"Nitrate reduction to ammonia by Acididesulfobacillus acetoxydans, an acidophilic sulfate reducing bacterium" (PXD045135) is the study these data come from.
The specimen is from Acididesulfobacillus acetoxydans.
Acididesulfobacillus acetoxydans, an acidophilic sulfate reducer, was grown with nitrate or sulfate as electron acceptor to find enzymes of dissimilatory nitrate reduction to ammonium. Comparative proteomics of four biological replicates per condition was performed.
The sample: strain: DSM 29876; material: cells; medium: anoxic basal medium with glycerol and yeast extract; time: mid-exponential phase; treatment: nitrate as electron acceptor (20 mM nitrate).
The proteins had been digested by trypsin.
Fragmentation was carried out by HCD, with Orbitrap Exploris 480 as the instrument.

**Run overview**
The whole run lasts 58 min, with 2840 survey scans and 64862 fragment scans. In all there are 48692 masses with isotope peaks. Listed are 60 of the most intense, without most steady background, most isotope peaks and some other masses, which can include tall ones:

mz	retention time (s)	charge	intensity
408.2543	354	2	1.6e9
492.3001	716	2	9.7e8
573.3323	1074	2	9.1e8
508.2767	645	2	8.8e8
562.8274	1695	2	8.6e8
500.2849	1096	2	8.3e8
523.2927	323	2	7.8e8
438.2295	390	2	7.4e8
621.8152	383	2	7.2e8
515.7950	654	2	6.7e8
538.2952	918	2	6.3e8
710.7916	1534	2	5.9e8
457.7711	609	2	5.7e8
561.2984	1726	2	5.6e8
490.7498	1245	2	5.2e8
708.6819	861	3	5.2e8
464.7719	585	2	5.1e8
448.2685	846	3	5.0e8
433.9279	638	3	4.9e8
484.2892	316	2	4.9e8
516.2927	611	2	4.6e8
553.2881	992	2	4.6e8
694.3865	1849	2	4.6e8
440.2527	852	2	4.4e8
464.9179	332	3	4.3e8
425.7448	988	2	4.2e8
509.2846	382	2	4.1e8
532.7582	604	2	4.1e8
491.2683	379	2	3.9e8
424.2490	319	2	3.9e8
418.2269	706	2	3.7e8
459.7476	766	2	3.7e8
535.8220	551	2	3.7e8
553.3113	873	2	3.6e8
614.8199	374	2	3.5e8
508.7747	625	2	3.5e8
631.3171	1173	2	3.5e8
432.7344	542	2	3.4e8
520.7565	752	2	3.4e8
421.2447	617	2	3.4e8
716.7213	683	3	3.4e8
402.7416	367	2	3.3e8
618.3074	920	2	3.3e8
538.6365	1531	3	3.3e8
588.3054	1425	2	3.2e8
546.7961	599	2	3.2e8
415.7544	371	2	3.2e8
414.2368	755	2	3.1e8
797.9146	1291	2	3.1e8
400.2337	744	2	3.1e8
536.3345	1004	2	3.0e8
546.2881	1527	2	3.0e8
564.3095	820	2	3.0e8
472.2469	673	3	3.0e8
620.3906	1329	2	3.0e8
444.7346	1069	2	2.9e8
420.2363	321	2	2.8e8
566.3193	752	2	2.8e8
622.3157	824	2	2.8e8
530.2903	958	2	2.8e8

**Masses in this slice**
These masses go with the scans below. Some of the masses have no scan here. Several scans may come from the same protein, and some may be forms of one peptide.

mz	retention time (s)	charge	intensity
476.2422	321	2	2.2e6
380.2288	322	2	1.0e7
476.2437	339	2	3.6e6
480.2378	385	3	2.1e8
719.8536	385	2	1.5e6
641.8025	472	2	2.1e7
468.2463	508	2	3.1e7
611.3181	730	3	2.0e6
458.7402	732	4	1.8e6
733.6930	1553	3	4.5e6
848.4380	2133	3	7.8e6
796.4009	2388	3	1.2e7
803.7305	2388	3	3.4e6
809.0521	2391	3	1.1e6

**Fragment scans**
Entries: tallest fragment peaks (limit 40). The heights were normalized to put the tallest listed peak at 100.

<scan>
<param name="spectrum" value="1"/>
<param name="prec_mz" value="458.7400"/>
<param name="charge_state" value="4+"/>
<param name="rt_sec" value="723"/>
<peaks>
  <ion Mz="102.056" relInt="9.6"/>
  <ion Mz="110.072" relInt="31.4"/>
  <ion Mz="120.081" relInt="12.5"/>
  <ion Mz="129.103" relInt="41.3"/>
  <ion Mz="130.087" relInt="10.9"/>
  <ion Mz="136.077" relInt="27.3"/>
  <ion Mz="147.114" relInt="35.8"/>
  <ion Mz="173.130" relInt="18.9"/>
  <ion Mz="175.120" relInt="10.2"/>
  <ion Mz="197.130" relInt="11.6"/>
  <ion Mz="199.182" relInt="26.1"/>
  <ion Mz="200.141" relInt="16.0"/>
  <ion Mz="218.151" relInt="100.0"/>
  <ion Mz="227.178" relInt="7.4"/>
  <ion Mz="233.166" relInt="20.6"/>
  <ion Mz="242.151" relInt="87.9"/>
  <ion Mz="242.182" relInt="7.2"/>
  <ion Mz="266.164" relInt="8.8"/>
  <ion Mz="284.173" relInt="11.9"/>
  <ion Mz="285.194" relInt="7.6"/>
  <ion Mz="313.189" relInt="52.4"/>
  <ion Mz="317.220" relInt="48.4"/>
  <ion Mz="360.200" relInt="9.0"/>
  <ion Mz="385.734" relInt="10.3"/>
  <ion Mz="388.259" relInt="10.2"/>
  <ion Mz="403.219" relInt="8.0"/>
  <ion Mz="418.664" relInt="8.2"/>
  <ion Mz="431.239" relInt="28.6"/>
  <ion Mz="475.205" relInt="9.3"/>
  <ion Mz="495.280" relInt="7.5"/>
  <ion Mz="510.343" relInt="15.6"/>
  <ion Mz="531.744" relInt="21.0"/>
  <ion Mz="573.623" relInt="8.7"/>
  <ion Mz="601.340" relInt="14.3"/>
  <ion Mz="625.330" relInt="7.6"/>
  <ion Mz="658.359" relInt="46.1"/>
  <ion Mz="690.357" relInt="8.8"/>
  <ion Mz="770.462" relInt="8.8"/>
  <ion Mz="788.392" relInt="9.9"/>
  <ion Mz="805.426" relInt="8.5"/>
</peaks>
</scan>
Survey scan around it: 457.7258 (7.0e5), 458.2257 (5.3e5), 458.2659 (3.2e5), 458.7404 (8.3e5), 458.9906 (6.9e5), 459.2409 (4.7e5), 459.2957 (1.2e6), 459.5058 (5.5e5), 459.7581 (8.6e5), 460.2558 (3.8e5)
Peak annotations:
m/z 102.056: immonium E
m/z 110.072: immonium H
m/z 129.103: y1-H2O
m/z 130.087: y1-NH3
m/z 136.077: immonium Y
m/z 147.114: y1
m/z 199.182: a2
m/z 227.178: b2
m/z 266.164: y2-H2O
m/z 284.173: y2
m/z 385.734: y6++
m/z 403.219: y10+++
m/z 510.343: y4
m/z 531.744: b9++
m/z 573.623: y14+++
m/z 770.462: y6
First choice: ILNM[Oxidation]HGHENPYLLHK
ID confidence: near certain, 99%

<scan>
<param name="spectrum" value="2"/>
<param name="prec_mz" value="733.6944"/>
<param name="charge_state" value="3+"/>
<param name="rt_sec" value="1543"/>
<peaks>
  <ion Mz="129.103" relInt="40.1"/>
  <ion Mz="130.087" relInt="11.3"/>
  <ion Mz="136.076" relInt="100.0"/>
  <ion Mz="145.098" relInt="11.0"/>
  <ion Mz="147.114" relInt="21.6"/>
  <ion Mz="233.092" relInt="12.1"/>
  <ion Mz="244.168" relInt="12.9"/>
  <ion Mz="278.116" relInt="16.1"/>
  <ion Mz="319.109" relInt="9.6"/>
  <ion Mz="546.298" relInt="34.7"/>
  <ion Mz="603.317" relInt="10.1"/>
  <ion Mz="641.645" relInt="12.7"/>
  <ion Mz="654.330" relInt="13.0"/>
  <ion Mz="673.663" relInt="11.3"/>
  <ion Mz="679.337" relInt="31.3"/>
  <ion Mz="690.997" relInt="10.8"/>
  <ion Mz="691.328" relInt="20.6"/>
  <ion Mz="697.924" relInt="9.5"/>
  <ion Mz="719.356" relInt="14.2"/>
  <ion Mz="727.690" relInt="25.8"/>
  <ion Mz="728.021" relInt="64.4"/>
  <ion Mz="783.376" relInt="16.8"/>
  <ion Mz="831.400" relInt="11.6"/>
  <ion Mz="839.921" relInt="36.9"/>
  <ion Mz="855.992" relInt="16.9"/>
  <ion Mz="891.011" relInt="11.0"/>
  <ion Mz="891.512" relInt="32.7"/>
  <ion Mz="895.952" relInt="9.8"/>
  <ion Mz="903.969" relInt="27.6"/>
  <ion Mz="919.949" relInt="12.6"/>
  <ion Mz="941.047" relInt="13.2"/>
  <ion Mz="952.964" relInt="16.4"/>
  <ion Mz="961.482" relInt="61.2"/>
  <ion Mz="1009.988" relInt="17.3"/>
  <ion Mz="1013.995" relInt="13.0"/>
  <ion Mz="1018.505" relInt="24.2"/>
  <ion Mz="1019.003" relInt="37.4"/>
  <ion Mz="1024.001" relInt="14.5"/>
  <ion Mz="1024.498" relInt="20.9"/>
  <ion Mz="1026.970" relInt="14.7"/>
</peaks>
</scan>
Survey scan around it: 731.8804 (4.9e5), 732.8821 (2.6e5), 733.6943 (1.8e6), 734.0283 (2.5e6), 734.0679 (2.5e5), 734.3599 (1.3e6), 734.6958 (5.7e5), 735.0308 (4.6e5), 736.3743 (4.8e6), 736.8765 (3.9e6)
Peak annotations:
m/z 129.103: y1-H2O
m/z 130.087: y1-NH3
m/z 136.076: immonium Y
m/z 147.114: y1
m/z 278.116: b2
m/z 546.298: y8++
m/z 654.330: y10++
m/z 679.337: y16+++
m/z 727.690: p-H2O+++
m/z 728.021: p-NH3+++
m/z 783.376: y12++
m/z 831.400: y13-NH3++
m/z 839.921: y13++
m/z 895.952: b14++
m/z 903.969: y14++
m/z 952.964: y15-NH3++
m/z 961.482: y15++
m/z 1009.988: y16-NH3++
m/z 1018.505: y16++
m/z 1019.003: y16++ 13C
m/z 1026.970: b16++
First choice: YNDKLEETDRRLQEMMK
ID confidence: near certain, 99%

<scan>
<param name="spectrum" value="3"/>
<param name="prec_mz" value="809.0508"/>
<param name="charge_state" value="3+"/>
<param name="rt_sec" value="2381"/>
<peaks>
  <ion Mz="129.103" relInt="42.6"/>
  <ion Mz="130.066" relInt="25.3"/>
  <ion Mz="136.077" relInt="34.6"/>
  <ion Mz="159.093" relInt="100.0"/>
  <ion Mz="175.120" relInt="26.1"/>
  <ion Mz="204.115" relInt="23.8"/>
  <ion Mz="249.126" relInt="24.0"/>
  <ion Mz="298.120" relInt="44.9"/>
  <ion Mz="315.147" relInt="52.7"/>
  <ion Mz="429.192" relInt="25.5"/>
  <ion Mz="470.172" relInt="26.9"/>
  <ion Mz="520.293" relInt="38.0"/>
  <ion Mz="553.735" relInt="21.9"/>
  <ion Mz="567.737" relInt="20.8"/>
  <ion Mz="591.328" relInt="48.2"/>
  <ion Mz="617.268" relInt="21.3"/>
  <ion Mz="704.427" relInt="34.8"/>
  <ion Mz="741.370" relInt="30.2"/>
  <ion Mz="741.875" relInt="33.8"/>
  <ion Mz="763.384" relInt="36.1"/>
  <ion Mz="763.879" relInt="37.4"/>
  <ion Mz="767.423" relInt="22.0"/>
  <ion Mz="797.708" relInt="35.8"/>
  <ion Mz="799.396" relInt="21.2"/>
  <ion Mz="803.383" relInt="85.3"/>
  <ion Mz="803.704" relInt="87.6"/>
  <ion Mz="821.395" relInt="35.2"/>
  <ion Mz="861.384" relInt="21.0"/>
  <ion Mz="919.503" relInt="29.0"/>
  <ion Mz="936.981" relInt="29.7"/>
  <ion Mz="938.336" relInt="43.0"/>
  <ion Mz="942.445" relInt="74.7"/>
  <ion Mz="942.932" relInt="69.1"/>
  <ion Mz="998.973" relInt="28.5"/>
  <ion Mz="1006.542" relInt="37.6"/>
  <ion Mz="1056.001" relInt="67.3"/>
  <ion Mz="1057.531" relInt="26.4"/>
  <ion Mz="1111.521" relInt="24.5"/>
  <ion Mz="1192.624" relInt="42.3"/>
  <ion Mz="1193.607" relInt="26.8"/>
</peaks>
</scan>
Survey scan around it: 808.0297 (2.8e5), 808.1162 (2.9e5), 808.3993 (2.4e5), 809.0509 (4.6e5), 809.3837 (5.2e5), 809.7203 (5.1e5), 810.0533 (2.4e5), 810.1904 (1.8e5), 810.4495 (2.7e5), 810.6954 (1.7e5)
Peak annotations:
m/z 159.093: immonium W
m/z 175.120: y1
m/z 249.126: int(FT)
m/z 298.120: b2-NH3
m/z 315.147: b2
m/z 429.192: b3
m/z 520.293: y4
m/z 591.328: y5
m/z 704.427: y6
m/z 803.383: p-NH3+++
m/z 919.503: y8
m/z 938.336: b8
m/z 942.445: y17++
m/z 998.973: y18++
m/z 1006.542: y9
m/z 1056.001: y19++
m/z 1111.521: y20-NH3++
m/z 1192.624: y10
First choice: WQNIGADDPVVWSSQIAPFTR with a calcium ion in place of two protons (+37.947 Da) (unlocalised)
ID confidence: very likely, 90%

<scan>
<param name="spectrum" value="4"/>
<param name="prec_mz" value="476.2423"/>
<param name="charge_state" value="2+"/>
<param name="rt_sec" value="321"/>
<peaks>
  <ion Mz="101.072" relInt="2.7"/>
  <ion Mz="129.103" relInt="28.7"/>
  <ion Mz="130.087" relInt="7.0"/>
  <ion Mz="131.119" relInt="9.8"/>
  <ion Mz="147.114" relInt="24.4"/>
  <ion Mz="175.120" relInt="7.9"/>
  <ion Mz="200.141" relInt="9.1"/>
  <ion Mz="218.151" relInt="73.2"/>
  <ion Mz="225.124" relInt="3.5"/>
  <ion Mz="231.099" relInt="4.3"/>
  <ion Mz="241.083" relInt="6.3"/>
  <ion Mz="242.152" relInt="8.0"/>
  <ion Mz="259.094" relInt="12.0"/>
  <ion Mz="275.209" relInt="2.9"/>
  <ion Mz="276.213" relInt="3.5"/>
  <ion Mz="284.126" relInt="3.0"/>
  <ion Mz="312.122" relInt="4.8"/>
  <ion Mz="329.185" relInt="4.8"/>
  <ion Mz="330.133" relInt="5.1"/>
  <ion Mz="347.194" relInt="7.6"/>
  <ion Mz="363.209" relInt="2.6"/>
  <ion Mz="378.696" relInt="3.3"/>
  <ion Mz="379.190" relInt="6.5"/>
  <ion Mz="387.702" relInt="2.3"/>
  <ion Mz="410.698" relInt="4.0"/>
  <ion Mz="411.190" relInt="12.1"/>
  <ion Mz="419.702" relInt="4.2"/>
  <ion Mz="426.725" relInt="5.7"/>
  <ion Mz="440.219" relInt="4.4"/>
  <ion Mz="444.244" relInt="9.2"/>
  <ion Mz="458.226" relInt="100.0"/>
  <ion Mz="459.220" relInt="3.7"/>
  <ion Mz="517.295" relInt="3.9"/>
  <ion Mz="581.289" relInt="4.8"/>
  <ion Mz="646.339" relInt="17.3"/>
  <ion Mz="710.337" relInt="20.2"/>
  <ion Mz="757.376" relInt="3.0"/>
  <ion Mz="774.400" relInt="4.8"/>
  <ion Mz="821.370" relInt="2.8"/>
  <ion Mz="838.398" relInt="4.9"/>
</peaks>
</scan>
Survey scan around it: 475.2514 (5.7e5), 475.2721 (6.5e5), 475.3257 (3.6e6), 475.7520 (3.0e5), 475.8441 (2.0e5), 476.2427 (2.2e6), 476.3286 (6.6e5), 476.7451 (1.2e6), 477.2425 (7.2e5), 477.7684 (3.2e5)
Peak annotations:
m/z 101.072: immonium Q
m/z 175.120: y1
m/z 225.124: b2-NH3
m/z 242.152: b2
m/z 387.702: y6-CH4SO++
m/z 410.698: y6-H2O++
m/z 411.190: y6-NH3++
m/z 419.702: y6++
m/z 444.244: p-CH4SO++
m/z 517.295: y4-CH4SO
m/z 581.289: y4
m/z 646.339: y5-CH4SO
m/z 710.337: y5
m/z 774.400: y6-CH4SO
m/z 821.370: y6-NH3
m/z 838.398: y6
First choice: LQEMM[Oxidation]KR
ID confidence: toss-up, 55%
Also possible: LQEM[Oxidation]MKR [toss-up, 40%]
The site of the modification is ambiguous.

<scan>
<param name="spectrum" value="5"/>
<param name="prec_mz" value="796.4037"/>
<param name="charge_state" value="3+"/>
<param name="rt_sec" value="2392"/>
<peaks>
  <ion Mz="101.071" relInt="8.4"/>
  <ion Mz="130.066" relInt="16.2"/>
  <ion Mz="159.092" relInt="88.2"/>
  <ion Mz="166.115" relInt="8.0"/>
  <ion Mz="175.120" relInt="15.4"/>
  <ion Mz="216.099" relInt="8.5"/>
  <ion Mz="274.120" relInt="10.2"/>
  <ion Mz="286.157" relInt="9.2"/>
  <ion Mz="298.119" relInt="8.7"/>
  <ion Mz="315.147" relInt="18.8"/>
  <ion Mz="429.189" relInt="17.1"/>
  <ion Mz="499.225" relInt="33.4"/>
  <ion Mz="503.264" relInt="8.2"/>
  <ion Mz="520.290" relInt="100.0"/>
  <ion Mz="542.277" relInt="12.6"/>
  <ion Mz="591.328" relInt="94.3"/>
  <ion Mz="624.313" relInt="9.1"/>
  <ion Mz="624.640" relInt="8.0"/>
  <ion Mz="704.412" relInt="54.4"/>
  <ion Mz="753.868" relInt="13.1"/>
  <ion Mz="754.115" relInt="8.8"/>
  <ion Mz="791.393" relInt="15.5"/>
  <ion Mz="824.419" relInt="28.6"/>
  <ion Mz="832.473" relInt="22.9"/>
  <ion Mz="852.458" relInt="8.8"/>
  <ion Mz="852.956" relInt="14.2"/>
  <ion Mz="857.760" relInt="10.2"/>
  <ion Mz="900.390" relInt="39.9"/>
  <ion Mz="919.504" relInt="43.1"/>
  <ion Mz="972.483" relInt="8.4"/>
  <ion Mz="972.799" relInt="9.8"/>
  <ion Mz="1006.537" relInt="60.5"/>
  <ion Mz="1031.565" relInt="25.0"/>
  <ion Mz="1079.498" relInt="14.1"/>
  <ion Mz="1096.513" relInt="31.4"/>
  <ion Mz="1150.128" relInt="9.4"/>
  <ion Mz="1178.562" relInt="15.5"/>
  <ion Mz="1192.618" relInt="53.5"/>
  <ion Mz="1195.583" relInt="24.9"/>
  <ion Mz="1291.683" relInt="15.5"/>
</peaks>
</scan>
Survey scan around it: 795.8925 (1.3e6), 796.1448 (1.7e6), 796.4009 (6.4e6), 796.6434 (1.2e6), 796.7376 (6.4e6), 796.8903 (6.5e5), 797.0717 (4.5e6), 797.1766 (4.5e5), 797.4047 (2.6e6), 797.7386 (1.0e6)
Relative to scan 3, the neutral mass is about 37.94 Da lighter. The peaks in common include scan 3's b3, y1, y4, y5, y6, y8, y9 and y10. Shifted by that mass: scan 3's b8 to 900.390.
Peak annotations:
m/z 101.071: immonium Q
m/z 159.092: immonium W
m/z 175.120: y1
m/z 216.099: int(SQ)
m/z 274.120: int(WS)
m/z 286.157: int(VW)
m/z 298.119: b2-NH3
m/z 315.147: b2
m/z 429.189: b3
m/z 503.264: y4-NH3
m/z 520.290: y4
m/z 542.277: b4
m/z 591.328: y5
m/z 704.412: y6
m/z 832.473: y7
m/z 900.390: b8
m/z 919.504: y8
m/z 1006.537: y9
m/z 1096.513: b10
m/z 1178.562: b11-NH3
m/z 1192.618: y10
m/z 1195.583: b11
m/z 1291.683: y11
First choice: WQNIGADDPVVWSSQIAPFTR
ID confidence: near certain, 99%

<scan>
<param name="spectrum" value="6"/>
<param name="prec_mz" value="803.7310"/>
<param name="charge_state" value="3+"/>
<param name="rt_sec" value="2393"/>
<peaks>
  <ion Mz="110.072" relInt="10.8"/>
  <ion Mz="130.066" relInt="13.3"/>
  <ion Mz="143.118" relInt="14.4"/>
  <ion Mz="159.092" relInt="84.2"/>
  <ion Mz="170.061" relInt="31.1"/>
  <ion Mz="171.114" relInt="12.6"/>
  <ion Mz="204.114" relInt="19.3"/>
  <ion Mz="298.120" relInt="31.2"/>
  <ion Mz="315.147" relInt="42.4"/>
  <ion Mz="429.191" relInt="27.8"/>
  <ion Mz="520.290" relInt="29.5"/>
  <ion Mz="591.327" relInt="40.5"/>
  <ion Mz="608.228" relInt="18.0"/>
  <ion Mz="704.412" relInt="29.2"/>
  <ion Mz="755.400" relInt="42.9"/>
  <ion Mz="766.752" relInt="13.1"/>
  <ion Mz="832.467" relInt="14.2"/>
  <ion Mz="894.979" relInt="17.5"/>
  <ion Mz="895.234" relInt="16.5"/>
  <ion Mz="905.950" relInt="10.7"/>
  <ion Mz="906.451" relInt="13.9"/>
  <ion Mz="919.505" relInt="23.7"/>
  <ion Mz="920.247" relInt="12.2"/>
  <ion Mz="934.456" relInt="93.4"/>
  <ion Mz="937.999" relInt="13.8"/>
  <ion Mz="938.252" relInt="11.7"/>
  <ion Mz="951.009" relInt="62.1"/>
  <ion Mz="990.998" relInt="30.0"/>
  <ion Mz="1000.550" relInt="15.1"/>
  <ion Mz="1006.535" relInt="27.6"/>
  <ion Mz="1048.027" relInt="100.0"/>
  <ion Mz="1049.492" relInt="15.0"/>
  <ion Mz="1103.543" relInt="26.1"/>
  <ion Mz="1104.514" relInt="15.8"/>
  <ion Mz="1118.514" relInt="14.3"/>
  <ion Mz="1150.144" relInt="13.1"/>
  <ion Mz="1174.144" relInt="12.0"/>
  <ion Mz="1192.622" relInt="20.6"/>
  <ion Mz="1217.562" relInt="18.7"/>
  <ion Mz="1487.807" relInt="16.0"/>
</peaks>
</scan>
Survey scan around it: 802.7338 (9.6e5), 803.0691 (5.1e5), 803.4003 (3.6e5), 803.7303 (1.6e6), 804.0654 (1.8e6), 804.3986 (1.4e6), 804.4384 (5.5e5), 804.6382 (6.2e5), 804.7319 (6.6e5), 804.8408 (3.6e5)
Against scan 5, this peptide measures about 21.98 Da heavier. Recurring here: scan 5's b3, y4, y5, y6, y7, y8, y9 and y10. Shifted by that mass: that scan's b11 to 1217.562.
Peak annotations:
m/z 143.118: int(IG-CO)
m/z 159.092: immonium W
m/z 171.114: int(IG)
m/z 298.120: b2-NH3
m/z 315.147: b2
m/z 429.191: b3
m/z 520.290: y4
m/z 591.327: y5
m/z 704.412: y6
m/z 832.467: y7
m/z 905.950: y16++
m/z 906.451: y16++ 13C
m/z 919.505: y8
m/z 934.456: y17++
m/z 990.998: y18++
m/z 1006.535: y9
m/z 1048.027: y19++
m/z 1103.543: y20-NH3++
m/z 1192.622: y10
m/z 1217.562: b11
m/z 1487.807: y13
First choice: WQNIGADDPVVWSSQIAPFTR with a sodium ion in place of a proton (+21.982 Da); the site is not settled
ID confidence: very likely, 90%

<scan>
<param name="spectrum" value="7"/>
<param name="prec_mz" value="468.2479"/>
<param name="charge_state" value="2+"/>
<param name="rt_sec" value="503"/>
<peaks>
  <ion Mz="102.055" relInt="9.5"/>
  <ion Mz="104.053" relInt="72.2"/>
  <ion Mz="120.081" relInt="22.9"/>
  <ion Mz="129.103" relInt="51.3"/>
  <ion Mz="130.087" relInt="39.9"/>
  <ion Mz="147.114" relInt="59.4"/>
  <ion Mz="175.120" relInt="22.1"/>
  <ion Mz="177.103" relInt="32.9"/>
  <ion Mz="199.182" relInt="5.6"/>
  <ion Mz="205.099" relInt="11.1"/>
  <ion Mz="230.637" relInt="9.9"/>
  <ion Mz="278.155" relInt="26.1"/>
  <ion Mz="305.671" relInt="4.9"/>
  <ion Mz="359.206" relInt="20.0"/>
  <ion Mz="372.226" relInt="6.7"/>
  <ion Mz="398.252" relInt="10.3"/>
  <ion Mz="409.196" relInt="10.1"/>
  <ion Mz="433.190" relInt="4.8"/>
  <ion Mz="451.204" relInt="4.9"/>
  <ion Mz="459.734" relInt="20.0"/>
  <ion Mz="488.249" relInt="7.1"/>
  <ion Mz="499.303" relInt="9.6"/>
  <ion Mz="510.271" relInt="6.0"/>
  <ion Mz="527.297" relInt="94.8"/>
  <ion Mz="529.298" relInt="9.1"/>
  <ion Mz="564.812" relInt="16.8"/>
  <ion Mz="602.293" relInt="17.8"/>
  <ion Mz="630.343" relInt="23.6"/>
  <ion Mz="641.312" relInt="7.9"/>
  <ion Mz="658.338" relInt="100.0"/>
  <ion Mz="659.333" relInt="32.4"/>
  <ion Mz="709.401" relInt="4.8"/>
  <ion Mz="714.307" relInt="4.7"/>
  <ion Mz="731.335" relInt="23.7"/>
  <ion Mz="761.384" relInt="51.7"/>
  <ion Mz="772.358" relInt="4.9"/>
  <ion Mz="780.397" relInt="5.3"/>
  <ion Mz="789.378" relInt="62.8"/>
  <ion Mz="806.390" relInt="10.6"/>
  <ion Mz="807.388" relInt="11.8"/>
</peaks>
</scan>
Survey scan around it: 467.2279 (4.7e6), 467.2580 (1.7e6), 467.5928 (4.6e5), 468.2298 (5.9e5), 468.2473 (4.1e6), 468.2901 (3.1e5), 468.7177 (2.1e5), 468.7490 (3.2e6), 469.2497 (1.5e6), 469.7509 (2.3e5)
Peak annotations:
m/z 102.055: immonium E
m/z 104.053: immonium M
m/z 129.103: y1-H2O
m/z 130.087: y1-NH3
m/z 147.114: y1
m/z 278.155: y2
m/z 398.252: b3
m/z 409.196: y3
m/z 459.734: p-NH3++
m/z 499.303: a4
m/z 510.271: b4-NH3
m/z 527.297: b4
m/z 630.343: a5
m/z 641.312: b5-NH3
m/z 658.338: b5
m/z 761.384: a6
m/z 772.358: b6-NH3
m/z 789.378: b6
First choice: RLQEMMK
ID confidence: near certain, 98%
Likely also present: GFENEPSR, charge 2, m/z 468.22; its peaks: y1 175.120, b2 205.099, y3 359.206, y4 488.249, y5 602.293, y6 731.335

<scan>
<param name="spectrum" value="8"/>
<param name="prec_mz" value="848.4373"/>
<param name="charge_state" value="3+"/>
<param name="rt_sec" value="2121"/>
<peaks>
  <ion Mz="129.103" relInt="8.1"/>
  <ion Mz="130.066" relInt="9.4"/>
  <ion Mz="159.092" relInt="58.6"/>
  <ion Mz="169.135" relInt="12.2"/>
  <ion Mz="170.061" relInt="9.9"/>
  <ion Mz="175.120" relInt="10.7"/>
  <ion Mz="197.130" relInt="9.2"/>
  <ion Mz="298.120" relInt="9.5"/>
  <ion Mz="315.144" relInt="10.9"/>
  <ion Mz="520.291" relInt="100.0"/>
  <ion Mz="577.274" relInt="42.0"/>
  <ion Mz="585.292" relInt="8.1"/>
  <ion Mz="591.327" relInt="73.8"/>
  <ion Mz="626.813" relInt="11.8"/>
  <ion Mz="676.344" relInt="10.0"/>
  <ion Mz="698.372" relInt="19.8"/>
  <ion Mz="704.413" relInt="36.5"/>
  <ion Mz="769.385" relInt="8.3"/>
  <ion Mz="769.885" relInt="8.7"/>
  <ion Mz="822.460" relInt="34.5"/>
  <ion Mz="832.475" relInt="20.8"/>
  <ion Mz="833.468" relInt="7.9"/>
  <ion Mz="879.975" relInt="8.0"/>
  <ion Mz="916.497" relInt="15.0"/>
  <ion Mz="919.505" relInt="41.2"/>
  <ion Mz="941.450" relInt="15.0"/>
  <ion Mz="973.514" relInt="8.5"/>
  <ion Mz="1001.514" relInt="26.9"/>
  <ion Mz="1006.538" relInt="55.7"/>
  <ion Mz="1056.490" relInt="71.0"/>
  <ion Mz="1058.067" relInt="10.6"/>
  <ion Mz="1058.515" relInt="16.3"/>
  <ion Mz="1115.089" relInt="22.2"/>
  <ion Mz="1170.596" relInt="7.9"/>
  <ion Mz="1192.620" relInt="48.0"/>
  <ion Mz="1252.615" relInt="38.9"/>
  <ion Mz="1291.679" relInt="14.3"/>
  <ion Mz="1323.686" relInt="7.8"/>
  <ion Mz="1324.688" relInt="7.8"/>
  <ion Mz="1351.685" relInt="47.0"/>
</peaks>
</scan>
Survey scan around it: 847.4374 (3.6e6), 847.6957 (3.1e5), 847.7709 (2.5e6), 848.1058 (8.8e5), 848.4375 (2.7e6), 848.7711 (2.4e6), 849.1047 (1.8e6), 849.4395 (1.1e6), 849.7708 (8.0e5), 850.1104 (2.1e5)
Relative to scan 5, the neutral mass is about 156.10 Da heavier. The peaks in common include scan 5's y4, y5, y6, y7, y8, y9, y10 and y11. Shifted by that mass: scan 5's b3 to 585.292 (b4 here), b4 to 698.372 (b5 here), b8 to 1056.490 (b9 here), b10 to 1252.615 (b11 here), b11 to 1351.685 (b12 here).
Peak annotations:
m/z 159.092: immonium W
m/z 169.135: int(PV-CO)
m/z 175.120: y1
m/z 197.130: int(PV)
m/z 315.144: int(WQ)
m/z 520.291: y4
m/z 577.274: b10++
m/z 585.292: b4
m/z 591.327: y5
m/z 626.813: b11++
m/z 676.344: b12++
m/z 698.372: b5
m/z 704.413: y6
m/z 769.385: b13++
m/z 769.885: b13++ 13C
m/z 832.475: y7
m/z 919.505: y8
m/z 1006.538: y9
m/z 1056.490: b9
m/z 1192.620: y10
m/z 1252.615: b11
m/z 1291.679: y11
m/z 1323.686: a12
m/z 1324.688: a12 13C
m/z 1351.685: b12
First choice: RWQNIGADDPVVWSSQIAPFTR
ID confidence: near certain, 99%

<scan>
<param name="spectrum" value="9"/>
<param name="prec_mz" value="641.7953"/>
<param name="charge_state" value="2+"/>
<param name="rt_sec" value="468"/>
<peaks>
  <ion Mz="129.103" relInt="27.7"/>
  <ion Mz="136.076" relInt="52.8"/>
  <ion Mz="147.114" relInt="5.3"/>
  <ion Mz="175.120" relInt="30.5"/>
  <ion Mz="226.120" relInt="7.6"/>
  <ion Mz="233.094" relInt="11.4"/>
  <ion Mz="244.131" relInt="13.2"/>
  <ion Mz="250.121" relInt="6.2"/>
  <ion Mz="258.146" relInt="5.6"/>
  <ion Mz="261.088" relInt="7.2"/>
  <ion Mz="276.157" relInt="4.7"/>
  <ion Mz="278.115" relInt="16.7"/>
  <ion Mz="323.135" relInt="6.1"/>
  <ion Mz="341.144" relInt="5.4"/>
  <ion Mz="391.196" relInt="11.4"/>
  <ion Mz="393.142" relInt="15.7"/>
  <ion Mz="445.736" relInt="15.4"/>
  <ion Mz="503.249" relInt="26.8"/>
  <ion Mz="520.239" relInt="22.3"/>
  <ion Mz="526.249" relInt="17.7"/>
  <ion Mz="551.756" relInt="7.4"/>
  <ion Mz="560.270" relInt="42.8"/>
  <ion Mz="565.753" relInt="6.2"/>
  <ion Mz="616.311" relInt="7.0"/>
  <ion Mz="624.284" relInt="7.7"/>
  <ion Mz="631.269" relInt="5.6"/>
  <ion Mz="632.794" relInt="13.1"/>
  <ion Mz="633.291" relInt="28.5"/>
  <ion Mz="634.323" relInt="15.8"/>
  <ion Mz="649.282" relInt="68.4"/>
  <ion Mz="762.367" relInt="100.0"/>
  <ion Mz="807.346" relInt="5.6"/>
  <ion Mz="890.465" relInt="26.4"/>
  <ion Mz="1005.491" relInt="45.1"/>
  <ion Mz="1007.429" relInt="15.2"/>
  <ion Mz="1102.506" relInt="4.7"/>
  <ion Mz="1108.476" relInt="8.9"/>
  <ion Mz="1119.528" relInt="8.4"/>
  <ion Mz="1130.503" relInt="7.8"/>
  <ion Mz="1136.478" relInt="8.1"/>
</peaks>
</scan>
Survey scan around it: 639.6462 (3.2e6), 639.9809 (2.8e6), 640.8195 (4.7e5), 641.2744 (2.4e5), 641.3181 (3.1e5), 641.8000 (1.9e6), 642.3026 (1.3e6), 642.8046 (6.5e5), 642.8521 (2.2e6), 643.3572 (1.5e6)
Relative to scan 2, the neutral mass is about 916.49 Da lighter. The peaks in common include scan 2's b2. Moved by the same mass, divided by the ion's charge: scan 2's y14++ to 445.736 (y7++ here), y15++ to 503.249 (y8++ here), y16++ to 560.270 (y9++ here).
Peak annotations:
m/z 136.076: immonium Y
m/z 175.120: y1
m/z 244.131: int(DK)
m/z 250.121: a2
m/z 261.088: b2-NH3
m/z 278.115: b2
m/z 391.196: y3
m/z 393.142: b3
m/z 445.736: y7++
m/z 503.249: y8++
m/z 520.239: y4
m/z 551.756: y9-NH3++
m/z 560.270: y9++
m/z 616.311: b5-H2O
m/z 631.269: y5-H2O
m/z 632.794: p-H2O++
m/z 633.291: p-NH3++
m/z 634.323: b5
m/z 649.282: y5
m/z 762.367: y6
m/z 890.465: y7
m/z 1005.491: y8
m/z 1102.506: y9-NH3
m/z 1108.476: b9
m/z 1119.528: y9
First choice: YNDKLEETDR
ID confidence: very likely, 90%

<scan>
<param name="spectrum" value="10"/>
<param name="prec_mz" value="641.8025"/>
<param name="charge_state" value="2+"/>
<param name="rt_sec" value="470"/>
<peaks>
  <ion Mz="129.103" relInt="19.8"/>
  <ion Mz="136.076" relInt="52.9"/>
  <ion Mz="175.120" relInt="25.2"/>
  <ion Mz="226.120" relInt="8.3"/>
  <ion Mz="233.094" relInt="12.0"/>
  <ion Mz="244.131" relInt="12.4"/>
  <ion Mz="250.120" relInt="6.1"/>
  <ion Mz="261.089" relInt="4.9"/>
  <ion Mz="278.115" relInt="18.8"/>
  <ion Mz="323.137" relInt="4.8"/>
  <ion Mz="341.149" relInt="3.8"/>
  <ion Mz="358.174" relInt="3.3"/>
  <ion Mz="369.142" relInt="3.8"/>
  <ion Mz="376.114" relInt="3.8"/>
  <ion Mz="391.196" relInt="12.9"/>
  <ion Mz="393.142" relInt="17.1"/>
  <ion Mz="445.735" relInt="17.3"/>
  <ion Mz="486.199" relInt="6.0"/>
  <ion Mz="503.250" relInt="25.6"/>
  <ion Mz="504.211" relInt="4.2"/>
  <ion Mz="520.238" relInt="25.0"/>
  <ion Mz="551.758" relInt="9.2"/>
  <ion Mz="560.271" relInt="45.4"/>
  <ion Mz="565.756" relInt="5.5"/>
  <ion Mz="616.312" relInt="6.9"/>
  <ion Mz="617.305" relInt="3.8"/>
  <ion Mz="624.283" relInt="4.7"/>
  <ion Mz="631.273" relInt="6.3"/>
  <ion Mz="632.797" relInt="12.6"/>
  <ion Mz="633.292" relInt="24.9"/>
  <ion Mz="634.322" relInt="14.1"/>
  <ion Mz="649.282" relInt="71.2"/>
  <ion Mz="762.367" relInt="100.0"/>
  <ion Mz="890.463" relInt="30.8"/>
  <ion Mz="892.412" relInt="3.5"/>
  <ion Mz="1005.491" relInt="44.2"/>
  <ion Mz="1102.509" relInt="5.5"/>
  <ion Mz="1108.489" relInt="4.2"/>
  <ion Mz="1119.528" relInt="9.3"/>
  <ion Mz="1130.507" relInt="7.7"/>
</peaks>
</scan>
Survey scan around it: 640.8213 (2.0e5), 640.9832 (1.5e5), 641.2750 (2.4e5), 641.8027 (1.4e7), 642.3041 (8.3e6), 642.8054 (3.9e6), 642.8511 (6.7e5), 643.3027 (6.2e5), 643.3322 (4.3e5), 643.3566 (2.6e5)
The same precursor as scan 9 and at about the same time. Recurring here: that scan's y5, y6, y7, y7++, y8, y8++, y9 and y9++.
Peak annotations:
m/z 136.076: immonium Y
m/z 175.120: y1
m/z 244.131: int(DK)
m/z 250.120: a2
m/z 261.089: b2-NH3
m/z 278.115: b2
m/z 358.174: int(NDK)
m/z 376.114: b3-NH3
m/z 391.196: y3
m/z 393.142: b3
m/z 445.735: y7++
m/z 503.250: y8++
m/z 504.211: b4-NH3
m/z 520.238: y4
m/z 551.758: y9-NH3++
m/z 560.271: y9++
m/z 616.312: b5-H2O
m/z 631.273: y5-H2O
m/z 632.797: p-H2O++
m/z 633.292: p-NH3++
m/z 634.322: b5
m/z 649.282: y5
m/z 762.367: y6
m/z 890.463: y7
m/z 892.412: b7
m/z 1005.491: y8
m/z 1102.509: y9-NH3
m/z 1108.489: b9
m/z 1119.528: y9
First choice: YNDKLEETDR
ID confidence: near certain, 99%

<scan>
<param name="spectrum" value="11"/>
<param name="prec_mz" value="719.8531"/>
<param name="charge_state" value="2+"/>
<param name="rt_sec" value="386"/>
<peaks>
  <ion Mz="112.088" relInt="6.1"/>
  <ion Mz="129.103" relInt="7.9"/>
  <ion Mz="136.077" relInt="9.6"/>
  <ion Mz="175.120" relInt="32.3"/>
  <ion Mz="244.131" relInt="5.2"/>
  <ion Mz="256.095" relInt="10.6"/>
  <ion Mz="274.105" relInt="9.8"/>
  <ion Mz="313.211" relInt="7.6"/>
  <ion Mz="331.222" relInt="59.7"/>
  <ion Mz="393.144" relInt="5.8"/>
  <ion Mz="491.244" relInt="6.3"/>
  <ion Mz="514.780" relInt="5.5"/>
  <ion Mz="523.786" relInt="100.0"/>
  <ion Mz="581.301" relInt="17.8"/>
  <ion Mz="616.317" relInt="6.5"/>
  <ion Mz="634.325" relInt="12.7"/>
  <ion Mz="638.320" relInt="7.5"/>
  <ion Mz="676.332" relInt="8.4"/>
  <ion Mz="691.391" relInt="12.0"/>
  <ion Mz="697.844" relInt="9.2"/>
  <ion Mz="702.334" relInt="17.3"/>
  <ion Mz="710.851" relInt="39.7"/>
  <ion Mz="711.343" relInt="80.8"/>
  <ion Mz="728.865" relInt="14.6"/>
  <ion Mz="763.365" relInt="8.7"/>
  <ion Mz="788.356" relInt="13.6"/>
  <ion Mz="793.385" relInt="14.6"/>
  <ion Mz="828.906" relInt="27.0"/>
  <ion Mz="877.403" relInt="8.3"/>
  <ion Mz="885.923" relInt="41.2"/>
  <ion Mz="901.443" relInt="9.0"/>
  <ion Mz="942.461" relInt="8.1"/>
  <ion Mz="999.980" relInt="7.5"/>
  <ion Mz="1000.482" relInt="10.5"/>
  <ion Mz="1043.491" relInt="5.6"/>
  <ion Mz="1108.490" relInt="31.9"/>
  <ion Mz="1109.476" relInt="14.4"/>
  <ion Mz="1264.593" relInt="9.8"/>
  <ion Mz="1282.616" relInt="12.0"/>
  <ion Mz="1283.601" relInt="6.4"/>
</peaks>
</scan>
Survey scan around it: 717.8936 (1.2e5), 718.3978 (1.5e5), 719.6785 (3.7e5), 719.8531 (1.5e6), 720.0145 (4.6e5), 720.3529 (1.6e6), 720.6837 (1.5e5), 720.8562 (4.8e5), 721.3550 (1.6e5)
Relative to scan 10, this peptide measures about 156.10 Da heavier. Shared peaks include that scan's b3, b5, b9 and y1. Shifted by that mass, divided by the ion's charge: that scan's y4 to 676.332 (y5 here), y7++ to 523.786 (y8++ here), y8++ to 581.301 (y9++ here), y9++ to 638.320 (y10++ here).
Peak annotations:
m/z 112.088: immonium R-NH3
m/z 136.077: immonium Y
m/z 175.120: y1
m/z 244.131: int(DK)
m/z 313.211: y2-H2O
m/z 331.222: y2
m/z 393.144: b3
m/z 514.780: y8-H2O++
m/z 523.786: y8++
m/z 581.301: y9++
m/z 616.317: b5-H2O
m/z 634.325: b5
m/z 638.320: y10++
m/z 676.332: y5
m/z 710.851: p-H2O++
m/z 711.343: p-NH3++
m/z 763.365: b6
m/z 788.356: y6-NH3
m/z 901.443: y7-NH3
m/z 1108.490: b9
m/z 1264.593: b10
First choice: YNDKLEETDRR
ID confidence: near certain, 99%

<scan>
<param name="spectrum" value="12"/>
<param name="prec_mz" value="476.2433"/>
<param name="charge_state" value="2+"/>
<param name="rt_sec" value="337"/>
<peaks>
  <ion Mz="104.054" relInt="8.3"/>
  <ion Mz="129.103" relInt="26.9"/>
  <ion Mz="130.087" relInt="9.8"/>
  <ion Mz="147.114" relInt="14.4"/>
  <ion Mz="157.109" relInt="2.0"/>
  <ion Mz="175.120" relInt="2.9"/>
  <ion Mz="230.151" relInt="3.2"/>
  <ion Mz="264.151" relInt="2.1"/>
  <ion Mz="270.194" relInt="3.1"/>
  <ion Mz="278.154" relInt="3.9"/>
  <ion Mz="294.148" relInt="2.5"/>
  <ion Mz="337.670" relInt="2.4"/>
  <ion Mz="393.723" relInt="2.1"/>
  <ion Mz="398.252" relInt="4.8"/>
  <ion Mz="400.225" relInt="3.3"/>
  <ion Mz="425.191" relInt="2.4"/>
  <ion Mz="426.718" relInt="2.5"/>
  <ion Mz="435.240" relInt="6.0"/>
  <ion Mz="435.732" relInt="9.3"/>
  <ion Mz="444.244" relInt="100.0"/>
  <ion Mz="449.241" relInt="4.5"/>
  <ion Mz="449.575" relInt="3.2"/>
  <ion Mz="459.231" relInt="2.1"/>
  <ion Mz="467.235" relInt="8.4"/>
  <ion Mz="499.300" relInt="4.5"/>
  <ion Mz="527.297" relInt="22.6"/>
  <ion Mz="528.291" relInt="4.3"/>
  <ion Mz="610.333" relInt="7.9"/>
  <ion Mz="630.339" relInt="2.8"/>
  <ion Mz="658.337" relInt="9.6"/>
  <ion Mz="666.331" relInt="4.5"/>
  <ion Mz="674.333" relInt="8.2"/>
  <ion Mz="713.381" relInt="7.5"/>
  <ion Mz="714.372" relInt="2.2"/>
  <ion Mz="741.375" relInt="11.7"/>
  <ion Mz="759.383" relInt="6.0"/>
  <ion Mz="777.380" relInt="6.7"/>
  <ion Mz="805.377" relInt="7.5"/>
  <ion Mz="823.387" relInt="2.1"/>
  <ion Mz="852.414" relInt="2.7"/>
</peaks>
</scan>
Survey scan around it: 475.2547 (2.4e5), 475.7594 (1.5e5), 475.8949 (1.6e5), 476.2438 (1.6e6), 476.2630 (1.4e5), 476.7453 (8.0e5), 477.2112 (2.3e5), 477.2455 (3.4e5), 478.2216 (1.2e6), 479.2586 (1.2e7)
Against scan 7, the neutral mass is about 15.99 Da heavier. The peaks in common include scan 7's b3, b4, y1 and y2. Moved by the same mass: that scan's b5 to 674.333, b6 to 805.377, y3 to 425.191.
Peak annotations:
m/z 104.054: immonium M
m/z 129.103: y1-H2O
m/z 130.087: y1-NH3
m/z 147.114: y1
m/z 264.151: b4++
m/z 270.194: b2
m/z 278.154: y2
m/z 337.670: b5++
m/z 398.252: b3
m/z 425.191: y3
m/z 444.244: p-CH4SO++
m/z 467.235: p-H2O++
m/z 499.300: a4
m/z 527.297: b4
m/z 610.333: b5-CH4SO
m/z 674.333: b5
m/z 741.375: b6-CH4SO
m/z 777.380: a6
m/z 805.377: b6
First choice: RLQEM[Oxidation]MK
ID confidence: very likely, 90%
Also possible: RLQEMM[Oxidation]K [long shot, 5%]
The site of the modification is ambiguous.

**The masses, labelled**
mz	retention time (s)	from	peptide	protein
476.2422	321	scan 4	LQEMM[Oxidation]KR (site uncertain)	succinate dehydrogenase (A0A8S0X5Q6)
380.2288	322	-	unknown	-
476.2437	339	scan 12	RLQEM[Oxidation]MK (site uncertain)	succinate dehydrogenase (A0A8S0X5Q6)
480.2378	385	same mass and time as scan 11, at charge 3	YNDKLEETDRR	succinate dehydrogenase (A0A8S0X5Q6)
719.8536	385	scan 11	YNDKLEETDRR	succinate dehydrogenase (A0A8S0X5Q6)
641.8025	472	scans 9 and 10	YNDKLEETDR	succinate dehydrogenase (A0A8S0X5Q6)
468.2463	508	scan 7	RLQEMMK	succinate dehydrogenase (A0A8S0X5Q6)
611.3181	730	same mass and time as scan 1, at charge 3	ILNM[Oxidation]HGHENPYLLHK	succinate dehydrogenase (A0A8S0X5Q6)
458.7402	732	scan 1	ILNM[Oxidation]HGHENPYLLHK	succinate dehydrogenase (A0A8S0X5Q6)
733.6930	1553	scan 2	YNDKLEETDRRLQEMMK	succinate dehydrogenase (A0A8S0X5Q6)
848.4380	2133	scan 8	RWQNIGADDPVVWSSQIAPFTR	succinate dehydrogenase (A0A8S0X5Q6)
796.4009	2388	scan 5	WQNIGADDPVVWSSQIAPFTR	succinate dehydrogenase (A0A8S0X5Q6)
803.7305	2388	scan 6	WQNIGADDPVVWSSQIAPFTR with a sodium ion in place of a proton (+21.982 Da) (unlocalised)	succinate dehydrogenase (A0A8S0X5Q6)
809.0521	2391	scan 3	WQNIGADDPVVWSSQIAPFTR plus a calcium ion in place of two protons (+37.947 Da), site not determined	succinate dehydrogenase (A0A8S0X5Q6)

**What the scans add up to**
- Scans 1, 2, 3, 4, 5, 6, 7, 8, 9, 10, 11 and 12: 8 peptides of succinate dehydrogenase (DEACI_2530, A0A8S0X5Q6). These scans cover residues 436-450 and 465-503 of its 577 residues.